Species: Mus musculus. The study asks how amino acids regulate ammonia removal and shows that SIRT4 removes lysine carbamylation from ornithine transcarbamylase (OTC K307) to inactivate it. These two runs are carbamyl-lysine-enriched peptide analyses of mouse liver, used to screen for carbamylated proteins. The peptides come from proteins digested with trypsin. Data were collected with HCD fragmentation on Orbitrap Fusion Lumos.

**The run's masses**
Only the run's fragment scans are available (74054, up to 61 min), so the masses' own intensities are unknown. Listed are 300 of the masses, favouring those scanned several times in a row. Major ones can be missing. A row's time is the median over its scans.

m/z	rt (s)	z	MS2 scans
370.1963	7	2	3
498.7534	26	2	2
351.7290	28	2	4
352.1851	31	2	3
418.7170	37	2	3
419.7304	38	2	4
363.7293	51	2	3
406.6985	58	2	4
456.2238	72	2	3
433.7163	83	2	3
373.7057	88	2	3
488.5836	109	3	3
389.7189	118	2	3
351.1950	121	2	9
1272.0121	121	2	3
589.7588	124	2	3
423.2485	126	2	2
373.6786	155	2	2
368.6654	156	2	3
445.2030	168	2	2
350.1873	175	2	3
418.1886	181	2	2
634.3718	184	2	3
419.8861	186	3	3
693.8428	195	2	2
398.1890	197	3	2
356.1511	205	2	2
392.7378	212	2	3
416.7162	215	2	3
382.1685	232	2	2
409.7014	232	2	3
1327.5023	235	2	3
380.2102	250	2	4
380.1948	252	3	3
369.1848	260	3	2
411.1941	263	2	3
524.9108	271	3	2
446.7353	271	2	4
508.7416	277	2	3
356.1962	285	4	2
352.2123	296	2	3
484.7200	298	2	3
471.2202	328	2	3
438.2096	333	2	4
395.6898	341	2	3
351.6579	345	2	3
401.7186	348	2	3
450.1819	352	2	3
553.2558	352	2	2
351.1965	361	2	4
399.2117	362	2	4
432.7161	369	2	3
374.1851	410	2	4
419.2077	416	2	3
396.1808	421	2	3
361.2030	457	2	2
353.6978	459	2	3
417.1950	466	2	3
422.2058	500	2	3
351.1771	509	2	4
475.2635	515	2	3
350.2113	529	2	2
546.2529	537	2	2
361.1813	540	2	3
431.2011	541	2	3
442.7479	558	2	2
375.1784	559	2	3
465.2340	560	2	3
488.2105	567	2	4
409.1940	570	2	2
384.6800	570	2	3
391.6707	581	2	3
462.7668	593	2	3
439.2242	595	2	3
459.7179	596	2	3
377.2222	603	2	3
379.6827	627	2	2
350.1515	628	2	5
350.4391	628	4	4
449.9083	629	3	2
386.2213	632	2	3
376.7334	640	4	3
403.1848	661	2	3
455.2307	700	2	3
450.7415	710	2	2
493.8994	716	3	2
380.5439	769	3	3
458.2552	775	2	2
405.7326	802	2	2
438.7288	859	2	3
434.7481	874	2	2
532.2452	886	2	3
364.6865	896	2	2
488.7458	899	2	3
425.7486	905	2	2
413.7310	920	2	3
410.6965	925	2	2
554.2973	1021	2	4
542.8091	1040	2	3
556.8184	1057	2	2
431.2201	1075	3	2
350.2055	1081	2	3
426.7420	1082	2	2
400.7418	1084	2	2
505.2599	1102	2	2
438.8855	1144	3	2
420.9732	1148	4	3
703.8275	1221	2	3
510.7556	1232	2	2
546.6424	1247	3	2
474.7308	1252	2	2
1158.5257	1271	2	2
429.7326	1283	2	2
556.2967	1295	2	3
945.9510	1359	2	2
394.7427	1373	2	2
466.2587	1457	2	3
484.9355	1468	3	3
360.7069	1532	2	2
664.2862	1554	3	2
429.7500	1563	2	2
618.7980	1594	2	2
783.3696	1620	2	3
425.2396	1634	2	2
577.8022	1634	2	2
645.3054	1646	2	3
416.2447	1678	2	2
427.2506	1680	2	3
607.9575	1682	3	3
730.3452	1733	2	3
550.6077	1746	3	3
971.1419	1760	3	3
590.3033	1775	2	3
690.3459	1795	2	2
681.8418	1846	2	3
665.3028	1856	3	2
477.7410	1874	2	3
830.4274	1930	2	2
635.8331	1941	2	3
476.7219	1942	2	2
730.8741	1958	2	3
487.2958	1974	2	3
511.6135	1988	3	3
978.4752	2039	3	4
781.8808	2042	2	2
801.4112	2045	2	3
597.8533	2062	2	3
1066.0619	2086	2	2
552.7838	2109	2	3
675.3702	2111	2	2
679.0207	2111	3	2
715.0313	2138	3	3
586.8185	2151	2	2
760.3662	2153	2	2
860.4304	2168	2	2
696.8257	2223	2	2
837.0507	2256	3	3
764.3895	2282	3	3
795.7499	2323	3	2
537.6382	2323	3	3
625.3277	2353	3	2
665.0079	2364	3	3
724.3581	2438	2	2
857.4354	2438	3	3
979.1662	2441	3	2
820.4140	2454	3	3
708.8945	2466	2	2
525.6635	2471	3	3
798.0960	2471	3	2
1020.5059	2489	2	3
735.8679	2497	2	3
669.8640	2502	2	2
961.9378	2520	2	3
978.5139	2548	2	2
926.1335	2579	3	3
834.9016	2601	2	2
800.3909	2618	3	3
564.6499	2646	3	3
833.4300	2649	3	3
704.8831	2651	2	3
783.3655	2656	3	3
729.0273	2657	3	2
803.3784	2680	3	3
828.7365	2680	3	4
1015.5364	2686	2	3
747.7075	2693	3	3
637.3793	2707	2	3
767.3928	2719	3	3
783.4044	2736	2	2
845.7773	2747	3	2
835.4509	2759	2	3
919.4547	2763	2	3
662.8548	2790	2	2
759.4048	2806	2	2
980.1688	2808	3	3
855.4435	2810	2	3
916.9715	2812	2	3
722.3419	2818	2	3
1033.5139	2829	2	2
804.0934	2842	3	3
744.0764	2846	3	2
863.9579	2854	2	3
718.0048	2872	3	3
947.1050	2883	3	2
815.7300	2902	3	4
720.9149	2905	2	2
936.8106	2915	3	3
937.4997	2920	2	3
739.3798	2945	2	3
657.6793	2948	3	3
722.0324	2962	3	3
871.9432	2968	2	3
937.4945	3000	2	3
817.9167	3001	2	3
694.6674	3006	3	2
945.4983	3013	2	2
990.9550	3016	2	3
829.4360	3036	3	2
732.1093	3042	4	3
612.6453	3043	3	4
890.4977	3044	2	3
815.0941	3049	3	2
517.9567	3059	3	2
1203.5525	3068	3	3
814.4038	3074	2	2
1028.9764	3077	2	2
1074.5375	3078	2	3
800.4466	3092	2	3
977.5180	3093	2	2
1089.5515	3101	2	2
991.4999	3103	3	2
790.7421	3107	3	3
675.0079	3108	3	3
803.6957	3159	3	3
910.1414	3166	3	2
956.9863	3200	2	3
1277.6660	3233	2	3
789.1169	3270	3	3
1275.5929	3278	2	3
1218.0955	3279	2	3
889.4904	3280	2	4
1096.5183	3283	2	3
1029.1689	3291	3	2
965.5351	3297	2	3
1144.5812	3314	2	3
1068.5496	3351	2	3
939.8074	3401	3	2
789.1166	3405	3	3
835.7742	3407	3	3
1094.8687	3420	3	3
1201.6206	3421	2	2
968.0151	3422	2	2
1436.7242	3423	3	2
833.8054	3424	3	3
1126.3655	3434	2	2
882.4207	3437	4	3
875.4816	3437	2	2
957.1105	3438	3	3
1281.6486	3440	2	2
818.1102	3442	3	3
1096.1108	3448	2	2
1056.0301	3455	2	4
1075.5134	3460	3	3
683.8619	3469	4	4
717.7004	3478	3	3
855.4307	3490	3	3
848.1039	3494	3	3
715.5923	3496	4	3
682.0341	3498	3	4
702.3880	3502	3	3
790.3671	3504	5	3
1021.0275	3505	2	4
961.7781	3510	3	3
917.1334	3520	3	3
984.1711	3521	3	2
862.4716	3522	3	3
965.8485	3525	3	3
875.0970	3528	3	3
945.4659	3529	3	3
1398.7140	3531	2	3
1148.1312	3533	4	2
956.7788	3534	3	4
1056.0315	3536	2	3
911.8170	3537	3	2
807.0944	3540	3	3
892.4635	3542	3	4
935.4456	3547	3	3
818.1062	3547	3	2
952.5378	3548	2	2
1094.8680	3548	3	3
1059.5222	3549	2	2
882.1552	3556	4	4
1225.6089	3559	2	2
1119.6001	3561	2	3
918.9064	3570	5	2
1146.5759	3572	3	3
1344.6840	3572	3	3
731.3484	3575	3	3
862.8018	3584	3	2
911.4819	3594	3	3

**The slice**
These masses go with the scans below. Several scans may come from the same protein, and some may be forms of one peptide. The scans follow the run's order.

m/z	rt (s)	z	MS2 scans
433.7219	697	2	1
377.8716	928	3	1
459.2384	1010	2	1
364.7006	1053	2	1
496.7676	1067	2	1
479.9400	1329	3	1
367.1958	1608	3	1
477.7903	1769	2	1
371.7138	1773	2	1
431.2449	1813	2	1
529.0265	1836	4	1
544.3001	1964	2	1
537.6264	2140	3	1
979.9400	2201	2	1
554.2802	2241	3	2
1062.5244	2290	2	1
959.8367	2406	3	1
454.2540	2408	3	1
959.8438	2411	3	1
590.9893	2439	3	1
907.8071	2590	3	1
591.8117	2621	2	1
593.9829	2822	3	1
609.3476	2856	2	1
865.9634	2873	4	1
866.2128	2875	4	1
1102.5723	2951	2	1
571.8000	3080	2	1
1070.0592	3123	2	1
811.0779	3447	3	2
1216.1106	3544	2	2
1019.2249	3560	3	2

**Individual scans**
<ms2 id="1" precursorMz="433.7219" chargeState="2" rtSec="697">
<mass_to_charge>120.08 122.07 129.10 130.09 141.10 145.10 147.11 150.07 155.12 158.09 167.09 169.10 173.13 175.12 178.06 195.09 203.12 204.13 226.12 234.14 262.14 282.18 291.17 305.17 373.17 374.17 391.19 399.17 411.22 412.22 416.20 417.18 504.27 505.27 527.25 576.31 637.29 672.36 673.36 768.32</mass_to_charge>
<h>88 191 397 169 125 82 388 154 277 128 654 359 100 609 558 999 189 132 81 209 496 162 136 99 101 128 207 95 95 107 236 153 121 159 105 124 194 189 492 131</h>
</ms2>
Rank 1: GHPALEDK [confident]
Source protein: Choline dehydrogenase, mitochondrial (Chdh, Q8BJ64)
Peaks accounted for:
- 195.09: b2
- 167.09: a2
- 262.14: y2
- 129.10: y1-H2O
- 147.11: y1
- 672.36: y6
- 130.09: y1-NH3
- 282.18: PAL internal
- 504.27: y4
- 373.17: y3-H2O
- 411.22: PALE internal

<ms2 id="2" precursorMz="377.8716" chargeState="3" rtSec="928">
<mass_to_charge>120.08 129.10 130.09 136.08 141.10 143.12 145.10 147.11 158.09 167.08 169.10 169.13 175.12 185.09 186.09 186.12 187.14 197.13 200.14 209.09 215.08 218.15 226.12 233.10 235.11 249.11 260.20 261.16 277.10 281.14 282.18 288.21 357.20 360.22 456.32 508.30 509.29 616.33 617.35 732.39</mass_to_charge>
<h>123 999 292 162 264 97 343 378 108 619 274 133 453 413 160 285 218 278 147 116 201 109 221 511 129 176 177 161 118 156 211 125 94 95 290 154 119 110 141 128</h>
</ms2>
Rank 1: TANLDKEVNK [confident]
Source protein: C-1-tetrahydrofolate synthase, cytoplasmic (Mthfd1, Q922D8)
Peaks accounted for:
- 129.10: y1-H2O
- 147.11: y1
- 145.10: a2
- 130.09: y1-NH3
- 261.16: y2
- 617.35: y5
- 732.39: y6
- 360.22: y3

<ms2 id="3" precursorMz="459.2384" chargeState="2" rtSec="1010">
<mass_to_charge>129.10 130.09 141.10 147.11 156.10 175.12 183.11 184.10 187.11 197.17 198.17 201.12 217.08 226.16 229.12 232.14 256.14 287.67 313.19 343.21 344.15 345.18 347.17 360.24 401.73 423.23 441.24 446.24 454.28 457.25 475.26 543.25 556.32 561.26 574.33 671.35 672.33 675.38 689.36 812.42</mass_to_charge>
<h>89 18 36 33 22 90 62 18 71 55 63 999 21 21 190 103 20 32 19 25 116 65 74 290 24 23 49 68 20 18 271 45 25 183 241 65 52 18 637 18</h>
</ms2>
Rank 1: DLDVDGRK [confident]
Source protein: a variant or close relative of Phosphatidylcholine transfer protein (Pctp, P53808)
Peaks accounted for:
- 201.12: a2
- 689.36: y6
- 360.24: y3
- 475.26: y4
- 574.33: y5
- 229.12: b2
- 344.15: b3
- 129.10: y1-H2O
- 671.35: y6-H2O
- 345.18: y6^2+
- 672.33: y6-NH3
- 147.11: y1
- 287.67: y5^2+
- 343.21: y3-NH3
- 556.32: y5-H2O
- 401.73: y7^2+
- 130.09: y1-NH3
- 457.25: y4-H2O

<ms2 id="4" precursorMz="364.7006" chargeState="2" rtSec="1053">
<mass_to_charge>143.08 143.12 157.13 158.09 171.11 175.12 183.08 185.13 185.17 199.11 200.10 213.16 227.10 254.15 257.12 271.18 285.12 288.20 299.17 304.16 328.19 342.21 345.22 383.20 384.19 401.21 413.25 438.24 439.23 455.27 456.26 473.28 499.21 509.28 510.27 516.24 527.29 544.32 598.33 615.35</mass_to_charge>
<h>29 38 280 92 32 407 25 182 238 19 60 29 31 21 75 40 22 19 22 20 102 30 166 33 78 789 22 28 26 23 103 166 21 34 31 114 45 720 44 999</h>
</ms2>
Rank 1: unknown

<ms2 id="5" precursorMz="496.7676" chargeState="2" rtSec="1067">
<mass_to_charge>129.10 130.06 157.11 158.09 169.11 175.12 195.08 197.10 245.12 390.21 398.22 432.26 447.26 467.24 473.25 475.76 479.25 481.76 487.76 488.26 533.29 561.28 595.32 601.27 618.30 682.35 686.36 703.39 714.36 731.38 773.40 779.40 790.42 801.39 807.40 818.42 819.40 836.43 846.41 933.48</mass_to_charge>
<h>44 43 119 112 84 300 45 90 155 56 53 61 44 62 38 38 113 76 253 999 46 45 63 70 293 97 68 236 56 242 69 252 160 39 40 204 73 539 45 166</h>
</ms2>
Rank 1: RGPSYGLSR [confident]
Source protein: Transgelin-2 (Tagln2, Q9WVA4) (or a close relative)
Peaks accounted for:
- 488.26: precursor-NH3^2+
- 836.43: y8
- 175.12: y1
- 618.30: b6
- 487.76: precursor-H2O^2+
- 779.40: y7
- 731.38: b7
- 703.39: a7
- 818.42: b8
- 790.42: a8
- 245.12: y2-NH3
- 157.11: y1-H2O
- 158.09: y1-NH3
- 682.35: y6
- 197.10: b2-NH3
- 819.40: y8-NH3
- 601.27: b6-NH3
- 595.32: y5
- 432.26: y4
- 714.36: b7-NH3
- 390.21: y7^2+
- 398.22: b4
- 533.29: a5
- 561.28: b5
- 801.39: b8-NH3

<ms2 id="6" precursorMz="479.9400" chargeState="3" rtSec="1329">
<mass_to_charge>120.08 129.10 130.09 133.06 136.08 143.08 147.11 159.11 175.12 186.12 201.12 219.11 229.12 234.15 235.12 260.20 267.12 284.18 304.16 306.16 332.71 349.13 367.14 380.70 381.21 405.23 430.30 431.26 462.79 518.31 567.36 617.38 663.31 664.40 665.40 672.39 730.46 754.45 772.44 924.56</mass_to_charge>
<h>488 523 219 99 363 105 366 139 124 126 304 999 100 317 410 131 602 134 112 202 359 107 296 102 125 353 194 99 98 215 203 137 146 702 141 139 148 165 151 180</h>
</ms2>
Rank 1: AAEEIGIK(cam)ATHIK [doubtful]; or AAEEIGIKATH(cam)IK [doubtful]
Source protein: C-1-tetrahydrofolate synthase, cytoplasmic (Mthfd1, Q922D8), if the peptide is right
Peaks accounted for (top candidate):
- 129.10: y1-H2O
- 147.11: y1
- 130.09: y1-NH3
- 924.56: y8
- 754.45: y6
- 260.20: y2
- 143.08: b2
- 462.79: y8^2+

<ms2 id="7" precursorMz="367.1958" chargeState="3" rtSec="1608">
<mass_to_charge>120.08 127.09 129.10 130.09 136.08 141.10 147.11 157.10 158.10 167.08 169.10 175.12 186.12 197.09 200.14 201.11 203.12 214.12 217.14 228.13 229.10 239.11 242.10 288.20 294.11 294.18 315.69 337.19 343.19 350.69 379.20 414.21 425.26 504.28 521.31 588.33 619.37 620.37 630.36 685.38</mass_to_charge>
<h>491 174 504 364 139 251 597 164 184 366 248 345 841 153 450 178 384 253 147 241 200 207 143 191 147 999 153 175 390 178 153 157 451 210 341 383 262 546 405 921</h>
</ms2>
Rank 1: SPMVPYHIR [confident]
Source protein: N-acetyltransferase 8 (GCN5-related) family member 1 (Nat8f1, E9PUL7)
Peaks accounted for:
- 685.38: y5
- 425.26: y3
- 343.19: y5^2+
- 588.33: y4
- 167.08: b2-H2O
- 175.12: y1
- 288.20: y2
- 157.10: a2
- 414.21: YHI internal
- 136.08: imm Y

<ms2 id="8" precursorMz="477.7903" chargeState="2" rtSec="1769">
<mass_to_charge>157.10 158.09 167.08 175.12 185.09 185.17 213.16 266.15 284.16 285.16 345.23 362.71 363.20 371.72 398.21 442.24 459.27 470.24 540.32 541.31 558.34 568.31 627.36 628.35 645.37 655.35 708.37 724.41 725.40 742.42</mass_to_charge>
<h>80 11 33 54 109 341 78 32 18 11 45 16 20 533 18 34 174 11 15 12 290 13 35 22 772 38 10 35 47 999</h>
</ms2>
Rank 1: LVPSVNGIR [confident]
Source protein: C-1-tetrahydrofolate synthase, cytoplasmic (Mthfd1, Q922D8)
Peaks accounted for:
- 742.42: y7
- 645.37: y6
- 371.72: y7^2+
- 185.17: a2
- 558.34: y5
- 459.27: y4
- 185.09: PS internal
- 157.10: PS-CO internal
- 213.16: b2
- 175.12: y1
- 725.40: y7-NH3
- 345.23: y3
- 627.36: y6-H2O
- 724.41: y7-H2O
- 442.24: y4-NH3
- 167.08: PS-H2O internal
- 266.15: VPS-H2O internal
- 628.35: y6-NH3
- 363.20: y7-NH3^2+
- 284.16: VPS internal
- 398.21: PSVN internal
- 362.71: y7-H2O^2+
- 568.31: PSVNGI internal
- 541.31: y5-NH3
- 285.16: NGI internal
- 158.09: y1-NH3

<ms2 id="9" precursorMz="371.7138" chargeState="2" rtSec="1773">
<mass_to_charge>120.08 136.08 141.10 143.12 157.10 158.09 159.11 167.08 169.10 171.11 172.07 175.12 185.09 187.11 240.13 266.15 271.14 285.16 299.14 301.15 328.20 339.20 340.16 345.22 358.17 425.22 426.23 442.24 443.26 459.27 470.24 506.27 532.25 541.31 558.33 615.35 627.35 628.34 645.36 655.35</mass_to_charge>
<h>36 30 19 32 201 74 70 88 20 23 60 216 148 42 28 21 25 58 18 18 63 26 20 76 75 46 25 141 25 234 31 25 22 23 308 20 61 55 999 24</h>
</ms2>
Relative to scan 8, the neutral mass is about 212.15 Da lighter. Shared peaks include that scan's y1, y3, y4, y5 and y6.
Rank 1: PSVNGIR [confident]
Source protein: C-1-tetrahydrofolate synthase, cytoplasmic (Mthfd1, Q922D8)
Peaks accounted for:
- 645.36: y6
- 558.33: y5
- 459.27: y4
- 175.12: y1
- 157.10: a2
- 185.09: b2
- 442.24: y4-NH3
- 167.08: b2-H2O
- 345.22: y3
- 358.17: SVNG internal
- 158.09: y1-NH3
- 159.11: SV-CO internal
- 328.20: y3-NH3
- 627.35: y6-H2O
- 172.07: NG internal
- 285.16: NGI internal
- 628.34: y6-NH3
- 187.11: SV internal
- 143.12: GI-CO internal
- 271.14: VNG internal
- 541.31: y5-NH3
- 171.11: GI internal
- 266.15: b3-H2O
- 169.10: SV-H2O internal
- 301.15: SVN internal

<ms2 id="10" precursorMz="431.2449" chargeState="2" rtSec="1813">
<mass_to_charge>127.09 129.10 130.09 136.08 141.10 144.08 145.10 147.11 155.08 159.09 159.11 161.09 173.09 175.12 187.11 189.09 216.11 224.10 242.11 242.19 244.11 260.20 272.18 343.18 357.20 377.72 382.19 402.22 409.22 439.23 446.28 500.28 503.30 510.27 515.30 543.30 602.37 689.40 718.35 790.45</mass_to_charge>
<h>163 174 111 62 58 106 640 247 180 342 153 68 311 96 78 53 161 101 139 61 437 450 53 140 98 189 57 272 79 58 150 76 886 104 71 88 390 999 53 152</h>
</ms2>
Rank 1: ATSVGWLK [confident]
Source protein: Choline dehydrogenase, mitochondrial (Chdh, Q8BJ64)
Peaks accounted for:
- 689.40: y6
- 503.30: y4
- 145.10: a2
- 260.20: y2
- 244.11: GW internal
- 602.37: y5
- 159.09: imm W
- 173.09: b2
- 147.11: y1
- 155.08: b2-H2O
- 129.10: y1-H2O
- 216.11: GW-CO internal
- 159.11: SV-CO internal
- 790.45: y7
- 446.28: y3
- 343.18: VGW internal
- 242.11: b3-H2O
- 130.09: y1-NH3
- 187.11: SV internal
- 161.09: TS-CO internal
- 242.19: y2-H2O
- 189.09: TS internal

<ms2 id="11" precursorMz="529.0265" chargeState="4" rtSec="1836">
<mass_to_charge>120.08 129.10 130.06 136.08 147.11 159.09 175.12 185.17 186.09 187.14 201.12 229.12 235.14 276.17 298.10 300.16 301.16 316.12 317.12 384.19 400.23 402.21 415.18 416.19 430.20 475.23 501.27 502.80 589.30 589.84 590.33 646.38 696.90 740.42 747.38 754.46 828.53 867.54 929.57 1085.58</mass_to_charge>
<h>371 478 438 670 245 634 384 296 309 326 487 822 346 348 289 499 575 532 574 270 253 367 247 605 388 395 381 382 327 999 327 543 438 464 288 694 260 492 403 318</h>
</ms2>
Rank 1: QSMWTSTISSHLATK(cam)HLK [doubtful]
Source protein: Dihydropteridine reductase (Qdpr, Q8BVI4), if the peptide is right
Peaks accounted for:
- 589.84: y10^2+
- 754.46: y6
- 159.09: imm W
- 646.38: y11^2+
- 867.54: y7
- 129.10: y1-H2O
- 740.42: y13^2+
- 696.90: y12^2+
- 502.80: y8^2+
- 147.11: y1

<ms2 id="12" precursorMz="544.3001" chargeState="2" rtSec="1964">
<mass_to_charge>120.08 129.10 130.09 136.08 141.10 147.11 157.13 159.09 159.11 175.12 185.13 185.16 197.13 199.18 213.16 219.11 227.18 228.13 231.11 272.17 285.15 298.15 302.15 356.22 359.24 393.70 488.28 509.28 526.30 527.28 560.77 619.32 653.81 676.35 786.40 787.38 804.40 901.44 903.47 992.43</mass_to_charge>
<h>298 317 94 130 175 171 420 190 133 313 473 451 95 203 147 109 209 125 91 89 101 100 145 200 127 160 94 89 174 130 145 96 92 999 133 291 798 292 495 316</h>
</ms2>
Rank 1: ALVQGMEAIR [confident]
Source protein: Indoleamine 2,3-dioxygenase 2 (Ido2, Q8R0V5)
Peaks accounted for:
- 676.35: y6
- 804.40: y7
- 903.47: y8
- 185.13: b2
- 185.16: LV-CO internal
- 157.13: a2
- 175.12: y1
- 787.38: y7-NH3
- 393.70: y7-H2O^2+
- 213.16: LV internal
- 359.24: y3
- 228.13: VQ internal
- 285.15: VQG internal
- 619.32: y5
- 488.28: y4

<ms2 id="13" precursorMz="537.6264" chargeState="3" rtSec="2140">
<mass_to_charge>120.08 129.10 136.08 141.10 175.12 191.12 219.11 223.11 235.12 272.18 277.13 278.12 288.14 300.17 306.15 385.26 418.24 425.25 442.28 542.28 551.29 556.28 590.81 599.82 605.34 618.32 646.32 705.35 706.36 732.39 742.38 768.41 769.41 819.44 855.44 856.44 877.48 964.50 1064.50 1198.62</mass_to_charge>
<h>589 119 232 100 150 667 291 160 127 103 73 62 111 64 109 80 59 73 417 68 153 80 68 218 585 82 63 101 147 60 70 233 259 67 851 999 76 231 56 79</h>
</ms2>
Rank 1: IWIPHSSSSSLLQR [fairly confident]
Source protein: 6-phosphofructo-2-kinase/fructose-2,6-bisphosphatase 1 (Pfkfb1, P70266)
Peaks accounted for:
- 964.50: y9
- 599.82: y11^2+
- 551.29: y10^2+
- 175.12: y1
- 272.18: a2
- 385.26: a3
- 1198.62: y11
- 877.48: y8
- 542.28: y10-H2O^2+
- 590.81: y11-H2O^2+
- 300.17: b2
Apparently also in the isolation window: AFSYYGPLR (2+), giving b2 219.11, b3 306.15, y4 442.28, y5 605.34, y6 768.41, y7 855.44

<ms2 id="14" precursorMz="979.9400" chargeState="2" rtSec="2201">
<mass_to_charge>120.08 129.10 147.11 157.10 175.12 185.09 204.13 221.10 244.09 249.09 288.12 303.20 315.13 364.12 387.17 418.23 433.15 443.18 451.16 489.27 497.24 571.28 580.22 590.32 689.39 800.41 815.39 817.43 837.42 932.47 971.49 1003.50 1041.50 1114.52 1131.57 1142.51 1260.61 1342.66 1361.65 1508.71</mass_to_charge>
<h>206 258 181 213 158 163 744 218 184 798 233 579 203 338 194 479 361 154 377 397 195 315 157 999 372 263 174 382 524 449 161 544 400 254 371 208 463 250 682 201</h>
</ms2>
Rank 1: M(ox)TDSFTEQADQVTADVGK [confident]
Source protein: Dihydropteridine reductase (Qdpr, Q8BVI4)
Peaks accounted for:
- 590.32: y6
- 249.09: b2
- 204.13: y2
- 1361.65: y13
- 303.20: y3
- 1003.50: y10
- 418.23: y4
- 1260.61: y12
- 932.47: y9
- 489.27: y5
- 817.43: y8
- 451.16: b4
- 689.39: y7
- 1131.57: y11
- 364.12: b3
- 800.41: y8-NH3
- 129.10: y1-H2O
- 1114.52: y11-NH3
- 288.12: TAD internal
- 221.10: a2
- 157.10: VG internal
- 120.08: imm F
- 315.13: QAD internal
- 1508.71: y14
- 244.09: DQ internal
- 147.11: y1
- 185.09: b2-CH4SO

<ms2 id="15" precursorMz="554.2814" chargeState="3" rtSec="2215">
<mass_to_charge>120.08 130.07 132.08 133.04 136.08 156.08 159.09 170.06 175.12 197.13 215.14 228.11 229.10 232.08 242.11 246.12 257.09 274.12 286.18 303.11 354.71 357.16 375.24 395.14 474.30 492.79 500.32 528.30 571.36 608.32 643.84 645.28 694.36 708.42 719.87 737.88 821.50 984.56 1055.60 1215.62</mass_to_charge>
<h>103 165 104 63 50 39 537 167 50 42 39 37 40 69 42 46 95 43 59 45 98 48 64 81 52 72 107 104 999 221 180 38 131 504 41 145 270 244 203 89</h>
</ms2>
Rank 1: WSTAC(cam)AYLHPVLSR [confident]
Source protein: Choline dehydrogenase, mitochondrial (Chdh, Q8BJ64)
Peaks accounted for:
- 571.36: y5
- 159.09: imm W
- 708.42: y6
- 821.50: y7
- 984.56: y8
- 608.32: y10^2+
- 1055.60: y9
- 643.84: y11^2+
- 737.88: y13^2+
- 694.36: y12^2+
- 528.30: y9^2+
- 354.71: y6^2+
- 1215.62: y10
- 395.14: C(cam)AY internal
- 492.79: y8^2+
- 232.08: AC(cam) internal
- 375.24: y3
- 133.04: imm C(cam)
- 286.18: y5^2+
- 474.30: y4
- 175.12: y1
- 136.08: imm Y
- 357.16: b3-H2O
- 246.12: a2
- 303.11: AC(cam)A internal
- 274.12: b2
- 197.13: PV internal

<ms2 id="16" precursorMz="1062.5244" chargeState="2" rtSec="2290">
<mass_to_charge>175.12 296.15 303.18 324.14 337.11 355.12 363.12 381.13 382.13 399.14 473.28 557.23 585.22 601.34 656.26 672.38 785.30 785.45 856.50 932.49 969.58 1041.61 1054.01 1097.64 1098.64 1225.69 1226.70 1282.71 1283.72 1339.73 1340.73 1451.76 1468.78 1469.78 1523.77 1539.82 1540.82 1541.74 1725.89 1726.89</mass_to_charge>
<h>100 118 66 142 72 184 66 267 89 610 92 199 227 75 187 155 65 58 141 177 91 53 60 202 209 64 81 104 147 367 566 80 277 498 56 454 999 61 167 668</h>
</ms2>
Rank 1: C(cam)THWAEGGQGALALAQAVQR [confident]
Source protein: C-1-tetrahydrofolate synthase, cytoplasmic (Mthfd1, Q922D8)
Peaks accounted for:
- 399.14: b3
- 1340.73: y14 isotope
- 1539.82: y16
- 1339.73: y14
- 1468.78: y15
- 381.13: b3-H2O
- 585.22: b4
- 1098.64: y11 isotope
- 1097.64: y11
- 557.23: a4
- 656.26: b5
- 1725.89: y17
- 672.38: y6
- 1283.72: y13 isotope
- 324.14: HW internal
- 856.50: y8
- 296.15: HW-CO internal
- 1282.71: y13
- 175.12: y1
- 473.28: y4
- 969.58: y9
- 1226.70: y12 isotope
- 1451.76: y15-NH3
- 601.34: y5
- 303.18: y2
- 785.30: b6
- 1225.69: y12
- 1054.01: precursor-NH3^2+
- 785.45: y7

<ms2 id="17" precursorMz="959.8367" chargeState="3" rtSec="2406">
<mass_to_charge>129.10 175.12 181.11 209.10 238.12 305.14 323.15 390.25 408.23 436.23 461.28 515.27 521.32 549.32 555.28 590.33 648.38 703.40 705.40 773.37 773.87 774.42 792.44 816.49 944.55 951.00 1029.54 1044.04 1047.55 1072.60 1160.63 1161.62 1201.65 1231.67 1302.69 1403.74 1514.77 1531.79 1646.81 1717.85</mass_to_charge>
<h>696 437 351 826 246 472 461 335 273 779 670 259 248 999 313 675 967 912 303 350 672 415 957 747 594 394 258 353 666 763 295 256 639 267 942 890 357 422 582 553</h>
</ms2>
Rank 1: HANLLVGSPSALADQTTEQQLLEASKR [confident]
Source protein: Aspartate dehydrogenase domain-containing protein (Aspdh, Q9DCQ2)
Peaks accounted for:
- 549.32: b5
- 648.38: b6
- 792.44: b8
- 1302.69: y11
- 703.40: y6
- 1403.74: y12
- 209.10: b2
- 436.23: b4
- 1072.60: y9
- 816.49: y7
- 590.33: y5
- 461.28: y4
- 1047.55: b11
- 1201.65: y10
- 944.55: y8
- 1646.81: y14
- 1717.85: y15
- 305.14: b3-H2O
- 323.15: b3
- 175.12: y1
- 1531.79: y13
- 774.42: b8-H2O
- 1514.77: y13-NH3
- 181.11: a2
- 390.25: y3
- 555.28: PSALAD internal
- 705.40: b7
- 1160.63: b12
- 408.23: a4
- 1231.67: b13
- 515.27: b11-H2O^2+
- 1029.54: b11-H2O
- 521.32: a5

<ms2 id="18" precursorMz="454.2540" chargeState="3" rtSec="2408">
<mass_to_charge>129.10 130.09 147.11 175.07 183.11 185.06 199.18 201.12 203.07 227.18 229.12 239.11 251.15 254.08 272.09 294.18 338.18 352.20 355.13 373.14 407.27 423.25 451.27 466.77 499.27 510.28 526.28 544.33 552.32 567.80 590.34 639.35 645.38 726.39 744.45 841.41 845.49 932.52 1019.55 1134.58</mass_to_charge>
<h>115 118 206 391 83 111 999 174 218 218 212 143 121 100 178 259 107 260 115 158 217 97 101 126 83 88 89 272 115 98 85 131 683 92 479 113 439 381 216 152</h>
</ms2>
Rank 1: LLDSSTVTHLFK [confident]
Source protein: Proteasome subunit alpha type-6 (Psma6, Q9QUM9)
Peaks accounted for:
- 199.18: a2
- 645.38: y5
- 744.45: y6
- 845.49: y7
- 175.07: SS internal
- 932.52: y8
- 544.33: y4
- 352.20: THL internal
- 294.18: y2
- 203.07: DS internal
- 227.18: b2
- 407.27: y3
- 1019.55: y9
- 229.12: LD internal
- 147.11: y1
- 201.12: TV internal
- 1134.58: y10
- 239.11: TH internal
- 466.77: y8^2+
- 251.15: HL internal
- 130.09: y1-NH3
- 129.10: y1-H2O
- 185.06: DS-H2O internal
- 338.18: VTH internal
- 451.27: VTHL internal
- 567.80: y10^2+
- 423.25: y7^2+
- 510.28: y9^2+
- 499.27: THLF internal
- 183.11: TV-H2O internal

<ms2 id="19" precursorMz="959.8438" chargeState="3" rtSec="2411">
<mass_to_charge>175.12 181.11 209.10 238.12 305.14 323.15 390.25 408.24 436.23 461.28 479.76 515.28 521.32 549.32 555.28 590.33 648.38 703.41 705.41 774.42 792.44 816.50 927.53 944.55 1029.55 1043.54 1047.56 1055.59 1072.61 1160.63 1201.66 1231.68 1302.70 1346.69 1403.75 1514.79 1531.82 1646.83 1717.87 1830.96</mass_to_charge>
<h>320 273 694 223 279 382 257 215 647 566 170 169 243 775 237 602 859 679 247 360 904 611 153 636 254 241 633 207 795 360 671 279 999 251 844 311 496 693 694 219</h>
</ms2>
Same precursor as scan 17 and at about the same time. Shared peaks include scan 17's y8, y9, y10, y11, y12, y13, y14 and y15.
Rank 1: HANLLVGSPSALADQTTEQQLLEASKR [confident]
Source protein: Aspartate dehydrogenase domain-containing protein (Aspdh, Q9DCQ2)
Peaks accounted for:
- 1302.70: y11
- 792.44: b8
- 648.38: b6
- 1403.75: y12
- 1072.61: y9
- 549.32: b5
- 209.10: b2
- 1717.87: y15
- 1646.83: y14
- 703.41: y6
- 1201.66: y10
- 436.23: b4
- 944.55: y8
- 1047.56: b11
- 816.50: y7
- 590.33: y5
- 461.28: y4
- 1531.82: y13
- 323.15: b3
- 774.42: b8-H2O
- 1160.63: b12
- 175.12: y1
- 1514.79: y13-NH3
- 305.14: b3-H2O
- 1231.68: b13
- 181.11: a2
- 390.25: y3
- 1029.55: b11-H2O
- 1346.69: b14
- 705.41: b7
- 521.32: a5
- 1043.54: y19^2+
- 1830.96: y16
- 408.24: a4
- 1055.59: y9-NH3
- 479.76: b10-H2O^2+
- 515.28: b11-H2O^2+
- 927.53: y8-NH3

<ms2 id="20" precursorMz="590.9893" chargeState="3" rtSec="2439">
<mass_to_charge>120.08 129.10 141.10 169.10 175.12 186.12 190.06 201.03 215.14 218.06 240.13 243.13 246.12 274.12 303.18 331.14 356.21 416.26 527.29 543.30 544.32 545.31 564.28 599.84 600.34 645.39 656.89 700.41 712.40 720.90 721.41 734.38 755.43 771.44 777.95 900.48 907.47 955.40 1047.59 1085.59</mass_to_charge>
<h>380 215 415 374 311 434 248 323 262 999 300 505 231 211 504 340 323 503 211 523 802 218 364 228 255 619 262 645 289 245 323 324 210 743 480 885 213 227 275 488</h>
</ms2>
Rank 1: GC(cam)LELIK(cam)EAGVQIAGR [fairly confident]
Source protein: C-1-tetrahydrofolate synthase, cytoplasmic (Mthfd1, Q922D8)
Peaks accounted for:
- 218.06: b2
- 900.48: y9
- 544.32: y5
- 771.44: y8
- 700.41: y7
- 543.30: y10^2+
- 243.13: LE internal
- 303.18: y3
- 416.26: y4
- 1085.59: y10
- 331.14: b3
- 721.41: y13^2+ isotope
- 356.21: LEL internal
- 175.12: y1
- 712.40: y13-NH3^2+
- 215.14: LE-CO internal
- 600.34: y11^2+ isotope
- 190.06: a2
- 720.90: y13^2+
- 246.12: C(cam)L-CO internal
- 599.84: y11^2+
- 527.29: y5-NH3
- 274.12: C(cam)L internal

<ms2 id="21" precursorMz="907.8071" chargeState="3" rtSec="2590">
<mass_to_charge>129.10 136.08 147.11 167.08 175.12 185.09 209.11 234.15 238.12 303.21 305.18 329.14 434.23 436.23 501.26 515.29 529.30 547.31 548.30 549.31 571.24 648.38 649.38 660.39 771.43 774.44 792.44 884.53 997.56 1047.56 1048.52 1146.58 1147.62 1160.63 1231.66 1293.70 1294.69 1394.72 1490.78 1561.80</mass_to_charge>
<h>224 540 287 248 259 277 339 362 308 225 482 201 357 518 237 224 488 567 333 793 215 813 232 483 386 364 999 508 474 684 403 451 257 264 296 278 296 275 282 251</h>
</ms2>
Relative to scan 17, this peptide measures about 156.09 Da lighter. Shared peaks include scan 17's b2, b4, b5, b6, b8, b11, b12 and b13. Shifted by that mass: that scan's y5 to 434.23 (y4 here), y6 to 547.31 (y5 here), y7 to 660.39 (y6 here), y11 to 1146.58 (y10 here).
Rank 1: HANLLVGSPSALADQTTEQQLLEASK [confident]
Source protein: Aspartate dehydrogenase domain-containing protein (Aspdh, Q9DCQ2)
Peaks accounted for:
- 792.44: b8
- 648.38: b6
- 549.31: b5
- 1047.56: b11
- 547.31: y5
- 436.23: b4
- 529.30: y5-H2O
- 660.39: y6
- 305.18: y3
- 1146.58: y10
- 771.43: y7-NH3
- 774.44: b8-H2O
- 234.15: y2
- 434.23: y4
- 209.11: b2
- 1231.66: b13
- 147.11: y1
- 1160.63: b12
- 1561.80: y14
- 129.10: y1-H2O
- 515.29: b11-H2O^2+

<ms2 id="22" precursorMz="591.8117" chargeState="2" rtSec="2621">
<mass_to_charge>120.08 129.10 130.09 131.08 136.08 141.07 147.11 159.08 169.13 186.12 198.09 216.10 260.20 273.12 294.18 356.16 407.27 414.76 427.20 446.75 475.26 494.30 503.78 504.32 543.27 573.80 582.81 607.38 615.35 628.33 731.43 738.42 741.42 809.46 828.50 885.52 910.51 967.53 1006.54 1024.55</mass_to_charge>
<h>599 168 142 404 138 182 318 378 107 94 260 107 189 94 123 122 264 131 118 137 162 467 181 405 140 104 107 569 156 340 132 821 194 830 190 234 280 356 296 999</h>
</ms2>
Rank 1: GTGGTAMLSFLK [confident]
Source protein: Indoleamine 2,3-dioxygenase 2 (Ido2, Q8R0V5)
Peaks accounted for:
- 1024.55: y10
- 809.46: y7
- 738.42: y6
- 120.08: imm F
- 607.38: y5
- 494.30: y4
- 131.08: a2
- 159.08: b2
- 967.53: y9
- 147.11: y1
- 1006.54: y10-H2O
- 910.51: y8
- 407.27: y3
- 198.09: b3-H2O
- 260.20: y2
- 141.07: b2-H2O
- 503.78: y10-H2O^2+
- 129.10: y1-H2O
- 475.26: y9-H2O^2+
- 130.09: y1-NH3
- 446.75: y8-H2O^2+
- 356.16: b5-H2O
- 427.20: b6-H2O
- 582.81: precursor-H2O^2+
- 216.10: b3
- 273.12: b4

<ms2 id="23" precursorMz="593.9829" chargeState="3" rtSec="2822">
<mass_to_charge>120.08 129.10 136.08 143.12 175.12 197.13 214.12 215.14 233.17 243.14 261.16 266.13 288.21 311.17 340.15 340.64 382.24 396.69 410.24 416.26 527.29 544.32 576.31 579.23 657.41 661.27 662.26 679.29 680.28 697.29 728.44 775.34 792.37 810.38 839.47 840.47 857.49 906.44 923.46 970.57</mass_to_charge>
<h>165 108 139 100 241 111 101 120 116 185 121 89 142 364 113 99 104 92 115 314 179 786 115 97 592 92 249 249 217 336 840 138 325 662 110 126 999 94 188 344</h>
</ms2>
Rank 1: QHSQDTLLEALQQLR [confident]
Source protein: Indoleamine 2,3-dioxygenase 2 (Ido2, Q8R0V5)
Peaks accounted for:
- 857.49: y7
- 728.44: y6
- 544.32: y4
- 810.38: b7
- 657.41: y5
- 970.57: y8
- 697.29: b6
- 792.37: b7-H2O
- 416.26: y3
- 679.29: b6-H2O
- 175.12: y1
- 923.46: b8
- 243.14: LE internal
- 288.21: y2
- 840.47: y7-NH3
- 215.14: TL internal
- 340.15: b6-H2O^2+
- 197.13: TL-H2O internal
- 839.47: y7-H2O
- 906.44: b8-NH3
- 396.69: b7-H2O^2+

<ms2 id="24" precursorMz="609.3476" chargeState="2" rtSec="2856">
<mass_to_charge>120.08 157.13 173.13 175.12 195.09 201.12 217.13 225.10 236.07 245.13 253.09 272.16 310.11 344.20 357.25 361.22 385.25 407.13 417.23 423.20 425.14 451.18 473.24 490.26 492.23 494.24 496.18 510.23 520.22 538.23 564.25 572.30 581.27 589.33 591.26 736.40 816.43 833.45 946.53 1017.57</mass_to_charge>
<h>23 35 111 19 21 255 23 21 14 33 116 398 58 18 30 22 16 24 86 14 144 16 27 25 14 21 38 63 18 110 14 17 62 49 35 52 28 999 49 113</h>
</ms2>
Rank 1: SLAIPFVEVSR [confident]
Source protein: Indoleamine 2,3-dioxygenase 2 (Ido2, Q8R0V5)
Peaks accounted for:
- 833.45: y7
- 272.16: b3
- 201.12: b2
- 1017.57: y9
- 173.13: a2
- 417.23: y7^2+
- 736.40: y6
- 589.33: y5
- 946.53: y8
- 245.13: y2-NH3
- 357.25: a4
- 816.43: y7-NH3
- 473.24: y4-NH3
- 490.26: y4
- 120.08: imm F
- 361.22: y3
- 175.12: y1
- 344.20: y3-NH3
- 572.30: y5-NH3
- 385.25: b4

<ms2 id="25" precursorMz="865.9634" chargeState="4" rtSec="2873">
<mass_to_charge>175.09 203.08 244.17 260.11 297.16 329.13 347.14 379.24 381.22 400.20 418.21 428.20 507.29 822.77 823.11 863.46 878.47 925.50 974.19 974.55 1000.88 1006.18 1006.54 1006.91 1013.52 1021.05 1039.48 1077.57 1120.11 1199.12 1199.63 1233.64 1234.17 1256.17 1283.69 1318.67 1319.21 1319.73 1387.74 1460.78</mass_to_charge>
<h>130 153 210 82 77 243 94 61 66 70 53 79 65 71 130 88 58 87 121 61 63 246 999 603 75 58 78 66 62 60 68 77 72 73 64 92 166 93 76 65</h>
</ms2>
Rank 1: MAGSVPPALQLQDLTALEERHPDLVVEVAHPK [tentative]
Source protein: Aspartate dehydrogenase domain-containing protein (Aspdh, Q9DCQ2), if the peptide is right
Peaks accounted for:
- 329.13: b4-H2O
- 244.17: y2
- 1319.21: y23^2+
- 203.08: b2
- 175.09: a2
- 347.14: b4
- 925.50: y16-H2O^2+
- 260.11: b3
- 428.20: b5-H2O
- 381.22: y3
- 507.29: PPALQ internal
- 379.24: PPAL internal

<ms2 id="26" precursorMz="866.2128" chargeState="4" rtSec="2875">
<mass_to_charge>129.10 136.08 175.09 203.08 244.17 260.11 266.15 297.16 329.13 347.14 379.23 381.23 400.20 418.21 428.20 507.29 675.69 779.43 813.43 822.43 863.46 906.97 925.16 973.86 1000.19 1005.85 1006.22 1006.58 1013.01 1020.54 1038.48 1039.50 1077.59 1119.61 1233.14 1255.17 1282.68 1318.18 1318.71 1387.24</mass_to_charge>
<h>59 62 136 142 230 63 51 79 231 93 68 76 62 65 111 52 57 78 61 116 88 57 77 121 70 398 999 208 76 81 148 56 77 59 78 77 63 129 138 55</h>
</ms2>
Rank 1: MAGSVPPALQLQDLTALEERHPDLVVEVAHPK at M+1 [fairly confident]
Source protein: Aspartate dehydrogenase domain-containing protein (Aspdh, Q9DCQ2)
Peaks accounted for:
- 329.13: b4-H2O
- 244.17: y2
- 203.08: b2
- 175.09: a2
- 428.20: b5-H2O
- 347.14: b4
- 1020.54: y18^2+
- 779.43: y7
- 1255.17: y22^2+
- 381.23: y3
- 379.23: PPAL internal
- 260.11: b3
- 813.43: y14^2+
- 129.10: y1-H2O
- 507.29: PPALQ internal
- 266.15: PPA internal

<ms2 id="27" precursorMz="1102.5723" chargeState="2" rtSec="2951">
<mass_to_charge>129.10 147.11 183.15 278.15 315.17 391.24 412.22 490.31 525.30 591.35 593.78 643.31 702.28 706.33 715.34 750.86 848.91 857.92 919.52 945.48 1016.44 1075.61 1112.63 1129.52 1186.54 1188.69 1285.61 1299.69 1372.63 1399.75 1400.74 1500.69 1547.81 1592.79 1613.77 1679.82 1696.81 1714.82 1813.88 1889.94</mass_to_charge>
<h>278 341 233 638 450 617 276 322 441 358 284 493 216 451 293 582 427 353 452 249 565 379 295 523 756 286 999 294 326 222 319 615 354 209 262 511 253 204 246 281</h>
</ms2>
Rank 1: KGEPISC(cam)EDLGVSGALTVLMK [confident]
Source protein: C-1-tetrahydrofolate synthase, cytoplasmic (Mthfd1, Q922D8)
Peaks accounted for:
- 1285.61: b12
- 1186.54: b11
- 278.15: y2
- 391.24: y3
- 1500.69: b15
- 750.86: b15^2+
- 1016.44: b9
- 1129.52: b10
- 1679.82: y16
- 643.31: b12^2+
- 919.52: y9
- 706.33: b14-H2O^2+
- 315.17: b3
- 525.30: b5
- 848.91: b17-H2O^2+
- 1075.61: y11
- 591.35: y5
- 857.92: b17^2+
- 147.11: y1
- 1372.63: b13
- 490.31: y4
- 715.34: b14^2+
- 1188.69: y12
- 593.78: b11^2+
- 1889.94: y18
- 129.10: y1-H2O
- 412.22: b4
- 1613.77: b16
- 1696.81: b17-H2O
- 945.48: y18^2+
- 1813.88: b18
- 702.28: PISC(cam)ED internal
- 1592.79: y15
- 1714.82: b17

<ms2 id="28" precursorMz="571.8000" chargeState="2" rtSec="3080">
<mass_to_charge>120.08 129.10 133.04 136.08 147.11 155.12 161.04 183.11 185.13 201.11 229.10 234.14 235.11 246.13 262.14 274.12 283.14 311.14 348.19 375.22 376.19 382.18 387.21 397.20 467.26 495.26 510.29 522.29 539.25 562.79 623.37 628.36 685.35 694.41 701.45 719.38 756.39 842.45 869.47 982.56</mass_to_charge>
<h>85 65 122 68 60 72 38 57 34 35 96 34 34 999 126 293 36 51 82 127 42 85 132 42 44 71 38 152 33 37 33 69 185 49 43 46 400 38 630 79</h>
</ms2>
Rank 1: C(cam)LLAYFLDK [confident]
Source protein: 6-phosphofructo-2-kinase/fructose-2,6-bisphosphatase 1 (Pfkfb1, P70266) (or a close relative)
Peaks accounted for:
- 246.13: a2
- 869.47: y7
- 756.39: y6
- 274.12: b2
- 685.35: y5
- 522.29: y4
- 387.21: b3
- 375.22: y3
- 262.14: y2
- 133.04: a1
- 382.18: AYF internal
- 120.08: imm F
- 348.19: LAY internal
- 982.56: y8
- 495.26: LAYF internal
- 136.08: imm Y
- 129.10: y1-H2O
- 147.11: y1
- 311.14: YF internal
- 376.19: FLD internal
- 562.79: precursor-H2O^2+
- 283.14: YF-CO internal
- 235.11: AY internal
- 185.13: LA internal
- 539.25: YFLD internal

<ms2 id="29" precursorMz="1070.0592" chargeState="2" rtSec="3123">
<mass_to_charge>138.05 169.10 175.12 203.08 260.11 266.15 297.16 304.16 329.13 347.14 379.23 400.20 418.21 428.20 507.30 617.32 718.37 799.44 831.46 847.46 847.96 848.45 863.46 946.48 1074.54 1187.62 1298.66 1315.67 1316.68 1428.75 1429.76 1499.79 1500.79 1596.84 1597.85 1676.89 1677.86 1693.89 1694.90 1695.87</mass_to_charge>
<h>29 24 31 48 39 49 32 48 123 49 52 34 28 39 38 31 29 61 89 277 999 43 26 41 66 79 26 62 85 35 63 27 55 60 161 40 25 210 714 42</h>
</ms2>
Rank 1: MAGSVPPALQLQDLTALEER [confident]
Source protein: Aspartate dehydrogenase domain-containing protein (Aspdh, Q9DCQ2)
Peaks accounted for:
- 847.46: y15^2+
- 1693.89: y15
- 329.13: b4-H2O
- 831.46: y7
- 1316.68: y11 isotope
- 1187.62: y10
- 1074.54: y9
- 1315.67: y11
- 1596.84: y14
- 379.23: PPAL internal
- 347.14: b4
- 266.15: PPA internal
- 203.08: b2
- 304.16: y2
- 946.48: y8
- 1676.89: y15-NH3
- 260.11: b3
- 428.20: b5-H2O
- 507.30: PPALQ internal
- 1428.75: y12
- 617.32: y5
- 175.12: y1
- 718.37: y6
- 1499.79: y13
- 1298.66: y11-NH3

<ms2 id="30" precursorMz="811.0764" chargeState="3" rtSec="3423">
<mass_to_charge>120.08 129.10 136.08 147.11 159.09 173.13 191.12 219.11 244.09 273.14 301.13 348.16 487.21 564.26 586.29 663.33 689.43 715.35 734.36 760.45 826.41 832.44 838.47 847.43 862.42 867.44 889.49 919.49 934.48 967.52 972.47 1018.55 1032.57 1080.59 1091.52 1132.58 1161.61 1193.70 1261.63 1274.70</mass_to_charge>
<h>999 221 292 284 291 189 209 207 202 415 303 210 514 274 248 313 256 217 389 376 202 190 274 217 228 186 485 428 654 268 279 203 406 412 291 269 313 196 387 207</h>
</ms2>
Rank 1: NWWVASIDVVENEEASASVVVK [confident]
Source protein: Dihydropteridine reductase (Qdpr, Q8BVI4)
Peaks accounted for:
- 487.21: b3
- 889.49: y9
- 273.14: a2
- 1261.63: y12
- 760.45: y8
- 301.13: b2
- 159.09: imm W
- 147.11: y1
- 972.47: b8
- 1132.58: y11
- 689.43: y7
- 586.29: b4
- 129.10: y1-H2O
- 1018.55: y10
- 173.13: y3^2+

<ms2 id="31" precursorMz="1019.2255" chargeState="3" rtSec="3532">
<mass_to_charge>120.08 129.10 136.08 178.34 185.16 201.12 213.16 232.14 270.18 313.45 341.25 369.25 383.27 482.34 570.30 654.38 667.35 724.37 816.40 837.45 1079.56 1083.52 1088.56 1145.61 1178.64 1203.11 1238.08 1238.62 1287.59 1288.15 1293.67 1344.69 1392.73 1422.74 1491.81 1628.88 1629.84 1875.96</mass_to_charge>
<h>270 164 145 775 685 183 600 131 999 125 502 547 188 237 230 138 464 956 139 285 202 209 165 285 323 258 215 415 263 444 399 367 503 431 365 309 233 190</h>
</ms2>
Rank 1: VIGVLVADLSLTDMHVVDVELLGPPGPSGR [confident]
Source protein: Aspartate dehydrogenase domain-containing protein (Aspdh, Q9DCQ2)
Peaks accounted for:
- 270.18: b3
- 724.37: y8
- 185.16: a2
- 213.16: b2
- 369.25: b4
- 1392.73: y14
- 667.35: y7
- 1293.67: y13
- 1491.81: y15
- 1178.64: y12
- 1628.88: y16
- 837.45: y9
- 482.34: b5
- 570.30: y6
- 1079.56: y21-H2O^2+
- 201.12: LS internal
- 1088.56: y21^2+
- 232.14: y2

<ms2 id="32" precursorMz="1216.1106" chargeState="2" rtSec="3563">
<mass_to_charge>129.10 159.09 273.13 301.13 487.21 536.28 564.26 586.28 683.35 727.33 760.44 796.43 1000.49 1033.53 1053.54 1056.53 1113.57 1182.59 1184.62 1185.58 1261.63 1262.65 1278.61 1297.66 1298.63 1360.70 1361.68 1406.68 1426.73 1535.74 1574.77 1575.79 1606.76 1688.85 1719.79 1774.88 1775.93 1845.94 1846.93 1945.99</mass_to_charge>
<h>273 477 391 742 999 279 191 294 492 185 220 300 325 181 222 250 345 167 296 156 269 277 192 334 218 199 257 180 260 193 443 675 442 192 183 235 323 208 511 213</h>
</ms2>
Same neutral mass as scan 30, in a different charge state, but 2 min later. Shared peaks include that scan's b2, b3, b4, y8 and y12.
Rank 1: NWWVASIDVVENEEASASVVVK [fairly confident]
Source protein: Dihydropteridine reductase (Qdpr, Q8BVI4)
Peaks accounted for:
- 487.21: b3
- 301.13: b2
- 1575.79: y15 isotope
- 159.09: imm W
- 1574.77: y15
- 273.13: a2
- 586.28: b4
- 1262.65: y12 isotope
- 129.10: y1-H2O
- 1261.63: y12
- 1774.88: y17
- 760.44: y8
- 1845.94: y18
- 1360.70: y13
- 727.33: b6-NH3

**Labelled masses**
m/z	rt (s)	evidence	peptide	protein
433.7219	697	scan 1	GHPALEDK	Chdh
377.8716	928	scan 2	TANLDKEVNK	Mthfd1
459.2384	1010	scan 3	DLDVDGRK	a variant or close relative of Pctp
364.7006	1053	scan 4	no label	-
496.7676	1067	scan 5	RGPSYGLSR	Tagln2 (or a close relative)
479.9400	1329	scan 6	AAEEIGIK(cam)ATHIK (only a guess)	Mthfd1, if the peptide is right
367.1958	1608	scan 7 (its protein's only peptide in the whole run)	SPMVPYHIR	Nat8f1 (rests on one peptide)
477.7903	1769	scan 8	LVPSVNGIR	Mthfd1
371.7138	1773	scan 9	PSVNGIR	Mthfd1
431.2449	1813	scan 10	ATSVGWLK	Chdh
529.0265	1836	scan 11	QSMWTSTISSHLATK(cam)HLK (only a guess)	Qdpr, if the peptide is right
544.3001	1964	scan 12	ALVQGMEAIR	Ido2
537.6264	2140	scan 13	IWIPHSSSSSLLQR	Pfkfb1
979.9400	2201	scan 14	M(ox)TDSFTEQADQVTADVGK	Qdpr
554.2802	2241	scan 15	WSTAC(cam)AYLHPVLSR	Chdh
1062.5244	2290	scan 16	C(cam)THWAEGGQGALALAQAVQR	Mthfd1
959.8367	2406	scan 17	HANLLVGSPSALADQTTEQQLLEASKR	Aspdh
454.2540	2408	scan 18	LLDSSTVTHLFK	Psma6
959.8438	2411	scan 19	HANLLVGSPSALADQTTEQQLLEASKR	Aspdh
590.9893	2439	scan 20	GC(cam)LELIK(cam)EAGVQIAGR	Mthfd1
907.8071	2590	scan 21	HANLLVGSPSALADQTTEQQLLEASK	Aspdh
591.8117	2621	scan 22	GTGGTAMLSFLK	Ido2
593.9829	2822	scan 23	QHSQDTLLEALQQLR	Ido2
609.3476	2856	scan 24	SLAIPFVEVSR	Ido2
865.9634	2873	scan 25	MAGSVPPALQLQDLTALEERHPDLVVEVAHPK (uncertain)	Aspdh, if the peptide is right
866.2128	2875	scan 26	MAGSVPPALQLQDLTALEERHPDLVVEVAHPK at M+1	Aspdh
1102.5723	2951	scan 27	KGEPISC(cam)EDLGVSGALTVLMK	Mthfd1
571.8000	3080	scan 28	C(cam)LLAYFLDK	Pfkfb1 (or a close relative)
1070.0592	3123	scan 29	MAGSVPPALQLQDLTALEER	Aspdh
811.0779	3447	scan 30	NWWVASIDVVENEEASASVVVK	Qdpr
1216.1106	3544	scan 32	NWWVASIDVVENEEASASVVVK	Qdpr
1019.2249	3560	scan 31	VIGVLVADLSLTDMHVVDVELLGPPGPSGR	Aspdh

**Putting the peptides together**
- Scans 1, 10 and 15: 3 peptides of Choline dehydrogenase, mitochondrial (Chdh, Q8BJ64). These scans cover residues 240-253, 431-438 and 575-582 of its 596 residues.
- Scans 2, 8, 9, 16, 20 and 27: 6 peptides of C-1-tetrahydrofolate synthase, cytoplasmic (Mthfd1, Q922D8). These scans cover residues 151-166, 199-208, 479-487, 596-616 and 785-804 of its 935 residues. Scan 6 may belong here too.
- Scans 12, 22, 23 and 24: 4 peptides of Indoleamine 2,3-dioxygenase 2 (Ido2, Q8R0V5). These scans cover residues 110-120, 184-208 and 379-390 of its 405 residues.
- Scans 13 and 28: 2 peptides of 6-phosphofructo-2-kinase/fructose-2,6-bisphosphatase 1 (Pfkfb1, P70266). These scans cover residues 16-29 and 399-407 of its 471 residues. 1 of the peptides could also come from a close relative.
- Scans 14, 30 and 32: 2 peptides of Dihydropteridine reductase (Qdpr, Q8BVI4). These scans cover residues 31-70 of its 241 residues. Scan 11 may belong here too.
- Scans 17, 19, 21, 26, 29 and 31: 5 peptides of Aspartate dehydrogenase domain-containing protein (Aspdh, Q9DCQ2). These scans cover residues 51-82, 94-120 and 213-242 of its 287 residues. Scan 25 may belong here too.